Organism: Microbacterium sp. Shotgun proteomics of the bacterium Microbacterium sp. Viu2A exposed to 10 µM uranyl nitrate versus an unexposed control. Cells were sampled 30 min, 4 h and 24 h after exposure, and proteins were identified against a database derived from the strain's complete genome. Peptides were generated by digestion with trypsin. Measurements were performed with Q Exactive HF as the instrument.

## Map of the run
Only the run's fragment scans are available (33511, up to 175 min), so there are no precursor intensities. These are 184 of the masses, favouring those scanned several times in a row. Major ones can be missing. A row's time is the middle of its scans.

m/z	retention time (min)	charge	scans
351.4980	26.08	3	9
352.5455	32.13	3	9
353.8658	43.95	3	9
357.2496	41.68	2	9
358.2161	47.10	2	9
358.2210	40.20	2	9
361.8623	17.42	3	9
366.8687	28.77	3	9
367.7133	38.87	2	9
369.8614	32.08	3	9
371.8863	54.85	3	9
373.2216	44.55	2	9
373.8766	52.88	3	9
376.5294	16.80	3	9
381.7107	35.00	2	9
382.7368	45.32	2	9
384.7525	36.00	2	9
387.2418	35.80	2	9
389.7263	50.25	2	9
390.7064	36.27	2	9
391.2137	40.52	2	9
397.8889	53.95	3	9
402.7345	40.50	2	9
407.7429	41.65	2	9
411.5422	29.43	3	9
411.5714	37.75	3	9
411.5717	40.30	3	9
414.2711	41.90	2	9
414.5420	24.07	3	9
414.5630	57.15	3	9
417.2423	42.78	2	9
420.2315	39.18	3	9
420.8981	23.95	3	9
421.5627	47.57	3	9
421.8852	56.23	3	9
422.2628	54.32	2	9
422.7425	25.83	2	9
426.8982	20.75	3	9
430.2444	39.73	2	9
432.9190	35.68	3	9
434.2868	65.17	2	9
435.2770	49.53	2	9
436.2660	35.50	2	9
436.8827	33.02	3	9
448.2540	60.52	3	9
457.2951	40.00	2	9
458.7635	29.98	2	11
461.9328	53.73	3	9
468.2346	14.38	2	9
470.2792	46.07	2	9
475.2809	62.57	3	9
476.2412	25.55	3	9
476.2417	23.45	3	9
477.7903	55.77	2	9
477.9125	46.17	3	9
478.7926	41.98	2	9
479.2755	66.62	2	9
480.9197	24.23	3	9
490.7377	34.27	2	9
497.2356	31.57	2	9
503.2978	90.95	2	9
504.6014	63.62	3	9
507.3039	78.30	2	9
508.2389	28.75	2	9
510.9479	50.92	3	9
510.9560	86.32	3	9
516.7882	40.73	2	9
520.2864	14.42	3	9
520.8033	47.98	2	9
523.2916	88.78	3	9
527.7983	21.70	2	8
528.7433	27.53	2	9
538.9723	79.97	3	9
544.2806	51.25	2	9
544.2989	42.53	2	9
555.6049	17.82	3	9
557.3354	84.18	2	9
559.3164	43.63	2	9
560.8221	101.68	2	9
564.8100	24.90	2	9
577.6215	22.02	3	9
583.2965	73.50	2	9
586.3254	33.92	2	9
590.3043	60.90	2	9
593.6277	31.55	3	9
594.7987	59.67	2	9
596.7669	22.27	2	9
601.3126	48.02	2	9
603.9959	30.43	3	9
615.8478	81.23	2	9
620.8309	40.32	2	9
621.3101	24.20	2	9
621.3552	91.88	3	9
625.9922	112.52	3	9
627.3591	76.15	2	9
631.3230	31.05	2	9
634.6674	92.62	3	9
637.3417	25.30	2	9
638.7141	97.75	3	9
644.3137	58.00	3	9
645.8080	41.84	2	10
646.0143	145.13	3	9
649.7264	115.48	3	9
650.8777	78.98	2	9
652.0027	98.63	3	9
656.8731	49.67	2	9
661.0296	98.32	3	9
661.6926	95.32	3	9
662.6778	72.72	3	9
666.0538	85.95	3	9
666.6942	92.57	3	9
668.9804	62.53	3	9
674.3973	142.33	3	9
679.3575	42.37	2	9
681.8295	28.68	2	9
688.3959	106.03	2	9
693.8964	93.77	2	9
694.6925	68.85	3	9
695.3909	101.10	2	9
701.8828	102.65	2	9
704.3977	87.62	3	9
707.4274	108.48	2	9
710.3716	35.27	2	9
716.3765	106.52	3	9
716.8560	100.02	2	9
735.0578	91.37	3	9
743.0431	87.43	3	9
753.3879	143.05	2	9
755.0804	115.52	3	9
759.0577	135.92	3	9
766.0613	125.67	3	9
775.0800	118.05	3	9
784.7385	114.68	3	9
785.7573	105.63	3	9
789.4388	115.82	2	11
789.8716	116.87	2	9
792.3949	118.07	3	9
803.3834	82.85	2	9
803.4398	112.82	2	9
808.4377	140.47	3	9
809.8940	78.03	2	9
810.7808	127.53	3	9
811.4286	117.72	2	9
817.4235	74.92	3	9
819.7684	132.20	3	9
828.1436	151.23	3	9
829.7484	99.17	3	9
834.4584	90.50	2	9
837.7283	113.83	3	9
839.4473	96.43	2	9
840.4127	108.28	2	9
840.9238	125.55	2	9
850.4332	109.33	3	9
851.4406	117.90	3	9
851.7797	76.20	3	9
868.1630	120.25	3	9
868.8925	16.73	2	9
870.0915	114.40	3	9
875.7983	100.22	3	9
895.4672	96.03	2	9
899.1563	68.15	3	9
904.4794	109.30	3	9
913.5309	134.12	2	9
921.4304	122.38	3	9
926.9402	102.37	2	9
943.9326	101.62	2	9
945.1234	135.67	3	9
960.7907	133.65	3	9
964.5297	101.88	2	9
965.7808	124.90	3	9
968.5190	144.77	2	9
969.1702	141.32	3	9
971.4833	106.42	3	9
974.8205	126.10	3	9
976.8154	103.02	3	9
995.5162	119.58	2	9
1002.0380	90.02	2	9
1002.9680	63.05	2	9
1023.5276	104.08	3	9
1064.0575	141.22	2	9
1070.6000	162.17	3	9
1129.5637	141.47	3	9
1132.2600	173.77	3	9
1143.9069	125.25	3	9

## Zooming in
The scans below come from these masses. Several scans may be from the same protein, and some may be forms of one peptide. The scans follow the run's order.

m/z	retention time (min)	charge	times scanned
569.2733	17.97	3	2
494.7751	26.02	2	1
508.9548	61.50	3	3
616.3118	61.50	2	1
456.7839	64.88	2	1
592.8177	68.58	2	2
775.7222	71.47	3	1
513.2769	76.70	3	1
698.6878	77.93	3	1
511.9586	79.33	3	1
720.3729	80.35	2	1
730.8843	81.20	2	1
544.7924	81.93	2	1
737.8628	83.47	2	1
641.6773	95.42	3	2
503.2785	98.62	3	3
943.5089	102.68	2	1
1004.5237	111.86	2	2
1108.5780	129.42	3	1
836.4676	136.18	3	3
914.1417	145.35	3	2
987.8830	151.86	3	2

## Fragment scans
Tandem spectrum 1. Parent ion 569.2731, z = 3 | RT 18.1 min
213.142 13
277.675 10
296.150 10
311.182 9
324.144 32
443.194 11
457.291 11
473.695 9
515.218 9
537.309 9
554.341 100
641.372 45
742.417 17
Possible identities: {"HWHEDTGTTSPGRPK": "90%"}
From: Aspartyl/glutamyl-tRNA(Asn/Gln) amidotransferase subunit B (gatB, A0A4Y4B2E5, Microbacterium maritypicum)
What each peak is:
457.291 → y4+
554.341 → y5+ +P
277.675 → y5++
641.372 → y6+ +S
742.417 → y7+ +T
324.144 → b2+ +HW
537.309 → y5-NH3+
443.194 → b3-H2O+
473.695 → b8-H2O++
296.150 → a2+
311.182 → internal PGR

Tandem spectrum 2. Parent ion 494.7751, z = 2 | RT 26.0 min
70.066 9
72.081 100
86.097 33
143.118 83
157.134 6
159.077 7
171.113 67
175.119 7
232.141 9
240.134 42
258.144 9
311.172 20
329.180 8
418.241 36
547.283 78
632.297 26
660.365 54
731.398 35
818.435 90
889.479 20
Possible identities: {"VASAIETAAR": "99%"}
From: Flavodoxin (MLI01_06350, A0A4Y4B5J9, Microbacterium maritypicum)
What each peak is:
175.119 → y1+ +R
418.241 → y4+ +TAA
547.283 → y5+ +E
660.365 → y6+ +I
731.398 → y7+ +A
818.435 → y8+ +S
889.479 → y9+ +A
171.113 → b2+ +VA
258.144 → b3+ +S
329.180 → b4+ +A
240.134 → b3-H2O+
311.172 → b4-H2O+
143.118 → a2+
159.077 → internal AS
72.081 → imm V
86.097 → imm L/I

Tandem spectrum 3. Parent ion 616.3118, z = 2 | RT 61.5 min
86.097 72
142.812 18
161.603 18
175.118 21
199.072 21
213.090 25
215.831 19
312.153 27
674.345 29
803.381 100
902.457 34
Possible identities: {"ESLVEDAALER": "90%"}
From: HSP90 family protein (F6W70_03250, A0AAD3X503, Microbacterium maritypicum)
What each peak is:
175.118 → y1+ +R
674.345 → y6+
803.381 → y7+ +E
902.457 → y8+ +V
199.072 → b2-H2O+
312.153 → b3-H2O+
86.097 → imm L/I

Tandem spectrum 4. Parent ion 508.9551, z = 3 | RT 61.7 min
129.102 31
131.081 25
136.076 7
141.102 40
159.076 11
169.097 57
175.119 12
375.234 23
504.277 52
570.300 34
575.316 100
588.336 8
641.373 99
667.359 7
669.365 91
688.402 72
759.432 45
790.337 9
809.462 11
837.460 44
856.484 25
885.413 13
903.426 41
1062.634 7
Possible identities: {"ALRDGGVPALAEVTR": "99%"}
From: Tryptophan synthase alpha chain (trpA, A0AAJ5VEB7, Microbacterium maritypicum)
What each peak is:
175.119 → y1+ +R
375.234 → y3+ +VT
504.277 → y4+ +E
575.316 → y5+ +A
688.402 → y6+ +L
759.432 → y7+ +A
856.484 → y8+ +P
570.300 → b6+
669.365 → b7+ +V
837.460 → b9+ +PA
667.359 → b14-NH3++
641.373 → a7+
809.462 → a9+
141.102 → internal PA-CO
169.097 → internal PA

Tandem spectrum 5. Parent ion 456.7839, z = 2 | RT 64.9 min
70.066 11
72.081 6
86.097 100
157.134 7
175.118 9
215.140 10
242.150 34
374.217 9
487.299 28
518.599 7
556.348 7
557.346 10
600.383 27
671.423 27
Possible identities: {"AGLALLQAR": "99%"}
From: ABC-F family ATP-binding cassette domain-containing protein (PWF71_11235, A0AAJ5SI41, Microbacterium maritypicum)
What each peak is:
175.118 → y1+ +R
374.217 → y3+ +QA
487.299 → y4+ +L
600.383 → y5+ +L
671.423 → y6+ +A
242.150 → b3+ +AGL
86.097 → imm L/I

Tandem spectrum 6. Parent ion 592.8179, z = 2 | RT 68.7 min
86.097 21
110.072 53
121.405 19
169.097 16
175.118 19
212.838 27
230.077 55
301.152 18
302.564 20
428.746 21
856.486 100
Against scan 4, the neutral mass is about 340.22 Da lighter. Recurring here: that scan's y1+ and y8+. Shifted by that mass: that scan's b6+ to 230.077 (b3+ here).
Possible identities: {"DGGVPALAEVTR": "90%"}
From: Tryptophan synthase alpha chain (trpA, A0AAJ5VEB7, Microbacterium maritypicum)
What each peak is:
175.118 → y1+ +R
856.486 → y8+
428.746 → y8++
230.077 → b3+ +DGG
169.097 → internal PA
86.097 → imm L/I

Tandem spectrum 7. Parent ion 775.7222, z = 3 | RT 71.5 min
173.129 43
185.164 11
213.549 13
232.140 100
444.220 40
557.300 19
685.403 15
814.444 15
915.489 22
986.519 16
Possible identities: {"TVGDTHGQEVLAMATEKLPDGR": "90%"}
From: Universal stress protein (NMQ05_14305, A0ACD4B3Q7, Microbacterium maritypicum)
What each peak is:
232.140 → y2+ +GR
444.220 → y4+ +PD
557.300 → y5+ +L
685.403 → y6+ +K
814.444 → y7+ +E
915.489 → y8+ +T
986.519 → y9+ +A
173.129 → a2+

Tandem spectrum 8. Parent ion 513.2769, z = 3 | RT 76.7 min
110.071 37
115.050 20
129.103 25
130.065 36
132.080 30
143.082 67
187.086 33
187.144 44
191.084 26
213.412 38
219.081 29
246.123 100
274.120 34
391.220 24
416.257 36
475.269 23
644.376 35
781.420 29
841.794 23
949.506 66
Possible identities: {"SWTITPAHIDGLAR": "90%"}
From: DUF917 domain-containing protein (NMQ05_03455, A0ACD4B8B0, Microbacterium maritypicum)
What each peak is:
416.257 → y4+
644.376 → y6+ +ID
781.420 → y7+ +H
391.220 → y7++
949.506 → y9+ +PA
475.269 → y9++
274.120 → b2+ +SW
246.123 → a2+
110.071 → imm H

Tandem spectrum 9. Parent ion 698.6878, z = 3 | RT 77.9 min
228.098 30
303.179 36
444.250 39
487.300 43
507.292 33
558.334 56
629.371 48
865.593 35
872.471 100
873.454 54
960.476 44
Possible identities: {"TGSVVVGYTATDAGADAAALGAR": "90%"}
From: Universal stress protein (NMQ05_14305, A0ACD4B3Q7, Microbacterium maritypicum)
What each peak is:
303.179 → y3+ +GAR
487.300 → y5+ +AL
558.334 → y6+ +A
629.371 → y7+ +A
872.471 → y10+ +GAD
444.250 → b5+
228.098 → b3-H2O+

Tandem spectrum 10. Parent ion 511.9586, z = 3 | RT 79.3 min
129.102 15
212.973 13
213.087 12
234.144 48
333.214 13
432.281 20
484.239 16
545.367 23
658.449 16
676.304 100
Possible identities: {"AFREGDISLLVVSK": "90%"}
From: DEAD/DEAH box helicase (NMQ05_13525, A0ACD4B3P9, Microbacterium maritypicum)
What each peak is:
234.144 → y2+ +SK
333.214 → y3+ +V
432.281 → y4+ +V
545.367 → y5+ +L
658.449 → y6+ +L
676.304 → b6+
129.102 → y1-H2O+

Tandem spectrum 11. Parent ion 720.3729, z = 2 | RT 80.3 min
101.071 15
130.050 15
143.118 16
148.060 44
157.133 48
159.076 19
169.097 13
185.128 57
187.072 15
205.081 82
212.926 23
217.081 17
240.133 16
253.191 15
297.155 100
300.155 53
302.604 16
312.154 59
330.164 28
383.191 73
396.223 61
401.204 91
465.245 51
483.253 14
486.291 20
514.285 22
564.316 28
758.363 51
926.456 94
Possible identities: {"ALDTLPAPAQVSAGE": "99%"}
From: HAD family phosphatase (F6W70_12570, A0AAD3X0W6, Microbacterium maritypicum)
What each peak is:
148.060 → y1+ +E
205.081 → y2+ +G
758.363 → y8+
926.456 → y10+ +PA
185.128 → b2+ +AL
300.155 → b3+ +D
401.204 → b4+ +T
514.285 → b5+ +L
130.050 → y1-H2O+
187.072 → y2-H2O+
383.191 → b4-H2O+
157.133 → a2+
486.291 → a5+
159.076 → internal SA
169.097 → internal PA
217.081 → internal DT
240.133 → internal APA
297.155 → internal PAQ
312.154 → internal LDT-H2O
330.164 → internal LDT
396.223 → internal PAQV
465.245 → internal PAPAQ
483.253 → internal PAQVS
564.316 → internal PAPAQV
101.071 → imm Q

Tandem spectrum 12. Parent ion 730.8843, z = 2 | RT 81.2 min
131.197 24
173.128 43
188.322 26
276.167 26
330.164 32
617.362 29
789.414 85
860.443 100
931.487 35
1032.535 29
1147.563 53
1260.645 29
Possible identities: {"VTIDTAAGDIDITR": "99%"}
From: HSP90 family protein (F6W70_03250, A0AAD3X503, Microbacterium maritypicum)
What each peak is:
276.167 → y2+ +TR
617.362 → y5+ +IDI
789.414 → y7+ +GD
860.443 → y8+ +A
931.487 → y9+ +A
1032.535 → y10+ +T
1147.563 → y11+ +D
1260.645 → y12+ +I
173.128 → a2+
330.164 → internal TID

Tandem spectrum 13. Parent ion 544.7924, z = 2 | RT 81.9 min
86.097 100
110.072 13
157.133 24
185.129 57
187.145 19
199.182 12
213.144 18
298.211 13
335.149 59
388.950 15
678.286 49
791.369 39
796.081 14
Possible identities: {"LALIDLDC[+57.0215]R": "99%"}
From: Uncharacterized protein (NMQ05_06800, A0ACD4BA39, Microbacterium maritypicum)
What each peak is:
335.149 → y2+ +C[+57.0215]R
678.286 → y5+ +DLD
791.369 → y6+ +I
185.129 → b2+ +LA
298.211 → b3+ +L
157.133 → a2+
86.097 → imm L/I

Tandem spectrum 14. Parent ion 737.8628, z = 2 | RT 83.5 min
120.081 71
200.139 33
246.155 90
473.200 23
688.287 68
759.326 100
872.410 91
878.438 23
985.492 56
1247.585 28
Possible identities: {"QVDFLIAPDDDAR": "99%"}
From: Thymidine kinase (F6W70_03535, A0AAD3ZZB1, Microbacterium maritypicum)
What each peak is:
246.155 → y2+ +AR
688.287 → y6+
759.326 → y7+ +A
872.410 → y8+ +I
985.492 → y9+ +L
1247.585 → y11+ +DF
473.200 → b4-NH3+
200.139 → a2+
120.081 → imm F

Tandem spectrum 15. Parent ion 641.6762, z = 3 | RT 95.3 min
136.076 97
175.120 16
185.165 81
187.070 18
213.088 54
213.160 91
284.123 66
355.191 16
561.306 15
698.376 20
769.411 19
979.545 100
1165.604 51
Possible identities: {"VLYPDAVGEPLAHWVTR": "90%"}
From: FAD-dependent oxidoreductase (PWF71_09850, A0AAJ5V6P6, Microbacterium maritypicum)
What each peak is:
175.120 → y1+ +R
561.306 → y4+ +WVT
698.376 → y5+ +H
769.411 → y6+ +A
979.545 → y8+ +PL
1165.604 → y10+ +GE
213.160 → b2+ +VL
185.165 → a2+
187.070 → internal DA
213.088 → internal PD
284.123 → internal PDA
136.076 → imm Y

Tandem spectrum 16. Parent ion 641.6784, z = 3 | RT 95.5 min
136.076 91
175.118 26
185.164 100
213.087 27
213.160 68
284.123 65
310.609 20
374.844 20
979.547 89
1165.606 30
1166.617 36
Same precursor as scan 15 and at about the same time. The peaks in common include scan 15's b2+, y1+, y8+ and y10+.
Possible identities: {"VLYPDAVGEPLAHWVTR": "90%"}
From: FAD-dependent oxidoreductase (PWF71_09850, A0AAJ5V6P6, Microbacterium maritypicum)
What each peak is:
175.118 → y1+ +R
979.547 → y8+
1165.606 → y10+ +GE
213.160 → b2+ +VL
185.164 → a2+
213.087 → internal PD
284.123 → internal PDA
136.076 → imm Y
1166.617 → y10+ isotope

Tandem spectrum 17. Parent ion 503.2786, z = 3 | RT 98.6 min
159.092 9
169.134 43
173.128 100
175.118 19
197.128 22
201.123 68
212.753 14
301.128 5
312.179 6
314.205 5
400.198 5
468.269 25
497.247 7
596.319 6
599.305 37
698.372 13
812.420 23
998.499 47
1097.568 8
Possible identities: {"SLLPVWNVMGVHR": "99%"}
From: Coproheme decarboxylase (chdC, A0AAJ5VAJ6, Microbacterium maritypicum)
What each peak is:
175.118 → y1+ +R
312.179 → y2+ +H
468.269 → y4+ +GV
599.305 → y5+ +M
698.372 → y6+ +V
812.420 → y7+ +N
998.499 → y8+ +W
201.123 → b2+ +SL
314.205 → b3+ +L
1097.568 → b10+
173.128 → a2+
169.134 → internal PV-CO
197.128 → internal PV
301.128 → internal WN
400.198 → internal VWN
497.247 → internal PVWN
596.319 → internal PVWNV
159.092 → imm W

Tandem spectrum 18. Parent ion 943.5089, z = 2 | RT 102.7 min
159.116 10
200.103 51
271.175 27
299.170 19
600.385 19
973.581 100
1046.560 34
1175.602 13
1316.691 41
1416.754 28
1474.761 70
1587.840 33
Possible identities: {"GAAVLGTGGGGDPYIGALLAR": "90%"}
From: DUF917 domain-containing protein (NMQ05_03455, A0ACD4B8B0, Microbacterium maritypicum)
What each peak is:
600.385 → y6+
973.581 → y9+ +PYI
1316.691 → y14+
1474.761 → y16+ +GT
1587.840 → y17+ +L
200.103 → b3+ +GAA
299.170 → b4+ +V
271.175 → a4+

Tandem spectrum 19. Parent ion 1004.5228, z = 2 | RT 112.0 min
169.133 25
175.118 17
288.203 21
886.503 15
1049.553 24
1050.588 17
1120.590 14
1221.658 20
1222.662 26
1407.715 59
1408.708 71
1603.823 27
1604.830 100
Possible identities: {"VGFTPVGETAYGEVIAEIR": "90%"}
From: N-acetyltransferase (F6W70_14465, A0A4Y4B3V7, Microbacterium maritypicum)
What each peak is:
175.118 → y1+ +R
288.203 → y2+ +I
886.503 → y8+
1049.553 → y9+ +Y
1120.590 → y10+ +A
1221.658 → y11+ +T
1407.715 → y13+ +GE
1603.823 → y15+ +PV
1222.662 → y11+ isotope
1408.708 → y13+ isotope

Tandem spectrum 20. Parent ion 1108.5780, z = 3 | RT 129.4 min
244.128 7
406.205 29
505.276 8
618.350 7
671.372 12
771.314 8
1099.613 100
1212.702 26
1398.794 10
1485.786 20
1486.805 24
Possible identities: {"TAAVEKAPGDSVEDAVANLSWLPGEVVLVGSSR": "90%"}
From: Universal stress protein (NMQ05_14305, A0ACD4B3Q7, Microbacterium maritypicum)
What each peak is:
406.205 → y4+
505.276 → y5+ +V
618.350 → y6+ +L
1099.613 → y11+
1212.702 → y12+ +L
1398.794 → y13+ +W
1485.786 → y14+ +S
244.128 → b3+ +TAA
671.372 → b7+

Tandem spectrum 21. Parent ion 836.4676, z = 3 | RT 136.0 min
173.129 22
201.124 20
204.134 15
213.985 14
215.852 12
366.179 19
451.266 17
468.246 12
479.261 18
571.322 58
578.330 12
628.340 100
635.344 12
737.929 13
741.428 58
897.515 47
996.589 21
Possible identities: {"SLIDGLSFSLPPNGIVGVIGPNGVGK": "90%"}
From: Energy-dependent translational throttle protein EttA (ettA, A0ACD4B1E5, Microbacterium maritypicum)
What each peak is:
204.134 → y2+ +GK
571.322 → y6+
628.340 → y7+ +G
741.428 → y8+ +I
897.515 → y10+ +GV
996.589 → y11+ +V
737.929 → y16++
201.124 → b2+ +SL
468.246 → b5-H2O+
173.129 → a2+
366.179 → internal PPNG
479.261 → internal PPNGI
578.330 → internal PPNGIV

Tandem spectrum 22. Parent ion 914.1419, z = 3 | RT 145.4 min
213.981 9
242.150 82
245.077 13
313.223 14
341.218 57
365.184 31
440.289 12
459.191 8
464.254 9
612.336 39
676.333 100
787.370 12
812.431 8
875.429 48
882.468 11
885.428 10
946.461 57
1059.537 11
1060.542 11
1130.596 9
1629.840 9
Possible identities: {"GLAVVSDDGALIAAIDEALAAQPDVM[+15.9949]AK": "90%"}
From: Aspartyl/glutamyl-tRNA(Asn/Gln) amidotransferase subunit B (gatB, A0A4Y4B2E5, Microbacterium maritypicum)
What each peak is:
365.184 → y3+ +M[+15.9949]AK
464.254 → y4+ +V
676.333 → y6+ +PD
875.429 → y8+ +AQ
946.461 → y9+ +A
1059.537 → y10+ +L
1130.596 → y11+ +A
242.150 → b3+ +GLA
341.218 → b4+ +V
440.289 → b5+ +V
885.428 → b10+
612.336 → y6-CH4SO+
787.370 → y7-NH3+
882.468 → y9-CH4SO+
313.223 → a4+
245.077 → internal DE
459.191 → internal PDVM[+15.9949]
1060.542 → y10+ isotope

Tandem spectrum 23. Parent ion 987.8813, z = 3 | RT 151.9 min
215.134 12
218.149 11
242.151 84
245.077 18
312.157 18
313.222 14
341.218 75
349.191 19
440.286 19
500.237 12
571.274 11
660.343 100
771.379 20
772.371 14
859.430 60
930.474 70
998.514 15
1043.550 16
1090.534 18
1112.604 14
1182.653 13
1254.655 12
Possible identities: {"GLAVVSDDGALIAAIDDALAAQPDVLAKIR": "60%"}
From: a variant or close relative of Aspartyl/glutamyl-tRNA(Asn/Gln) amidotransferase subunit B (gatB, A0A4Y4B2E5, Microbacterium maritypicum), if the peptide is right
What each peak is:
242.151 → b3+ +GLA
341.218 → b4+ +V
440.286 → b5+ +V
998.514 → b11+
313.222 → a4+
312.157 → internal PDV

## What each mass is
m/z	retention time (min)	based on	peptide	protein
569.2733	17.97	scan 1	HWHEDTGTTSPGRPK	gatB
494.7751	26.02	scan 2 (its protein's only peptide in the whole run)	VASAIETAAR	Flavodoxin (A0A4Y4B5J9) (rests on one peptide)
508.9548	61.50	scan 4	ALRDGGVPALAEVTR	trpA
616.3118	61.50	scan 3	ESLVEDAALER	HSP90 family protein (A0AAD3X503)
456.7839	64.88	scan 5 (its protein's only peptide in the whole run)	AGLALLQAR	ABC-F family ATP-binding cassette domain-containing protein (A0AAJ5SI41) (rests on one peptide)
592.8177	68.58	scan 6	DGGVPALAEVTR	trpA
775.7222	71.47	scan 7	TVGDTHGQEVLAMATEKLPDGR	Universal stress protein (A0ACD4B3Q7)
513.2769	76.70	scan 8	SWTITPAHIDGLAR	DUF917 domain-containing protein (A0ACD4B8B0)
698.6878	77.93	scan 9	TGSVVVGYTATDAGADAAALGAR	Universal stress protein (A0ACD4B3Q7)
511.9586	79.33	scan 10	AFREGDISLLVVSK	DEAD/DEAH box helicase (A0ACD4B3P9)
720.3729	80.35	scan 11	ALDTLPAPAQVSAGE	HAD family phosphatase (A0AAD3X0W6)
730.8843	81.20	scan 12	VTIDTAAGDIDITR	HSP90 family protein (A0AAD3X503)
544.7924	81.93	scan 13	LALIDLDC[+57.0215]R	Uncharacterized protein (A0ACD4BA39)
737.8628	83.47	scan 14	QVDFLIAPDDDAR	Thymidine kinase (A0AAD3ZZB1)
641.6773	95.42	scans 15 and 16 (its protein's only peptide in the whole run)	VLYPDAVGEPLAHWVTR	FAD-dependent oxidoreductase (A0AAJ5V6P6) (rests on one peptide)
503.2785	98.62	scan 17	SLLPVWNVMGVHR	chdC
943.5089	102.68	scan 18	GAAVLGTGGGGDPYIGALLAR	DUF917 domain-containing protein (A0ACD4B8B0)
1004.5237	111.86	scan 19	VGFTPVGETAYGEVIAEIR	N-acetyltransferase (A0A4Y4B3V7)
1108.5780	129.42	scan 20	TAAVEKAPGDSVEDAVANLSWLPGEVVLVGSSR	Universal stress protein (A0ACD4B3Q7)
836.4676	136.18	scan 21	SLIDGLSFSLPPNGIVGVIGPNGVGK	ettA
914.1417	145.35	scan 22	GLAVVSDDGALIAAIDEALAAQPDVM[+15.9949]AK	gatB
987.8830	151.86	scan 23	GLAVVSDDGALIAAIDDALAAQPDVLAKIR (uncertain)	a variant or close relative of gatB, if the peptide is right

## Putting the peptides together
- Scans 1 and 22: 2 peptides of Aspartyl/glutamyl-tRNA(Asn/Gln) amidotransferase subunit B (gatB, A0A4Y4B2E5, Microbacterium maritypicum). These scans cover residues 279-293 and 438-465 of its 504 residues. Scan 23 may belong here too.
- Scans 3 and 12: 2 peptides of HSP90 family protein (F6W70_03250, A0AAD3X503, Microbacterium maritypicum). These scans cover residues 199-212 and 310-320 of its 614 residues.
- Scans 4 and 6: 2 peptides of Tryptophan synthase alpha chain (trpA, A0AAJ5VEB7, Microbacterium maritypicum). These scans cover residues 238-252 of its 267 residues.
- Scans 7, 9 and 20: 3 peptides of Universal stress protein (NMQ05_14305, A0ACD4B3Q7, Microbacterium maritypicum). These scans cover residues 2-24 and 203-257 of its 294 residues.
- Scans 8 and 18: 2 peptides of DUF917 domain-containing protein (NMQ05_03455, A0ACD4B8B0, Microbacterium maritypicum). These scans cover residues 2-36 of its 366 residues.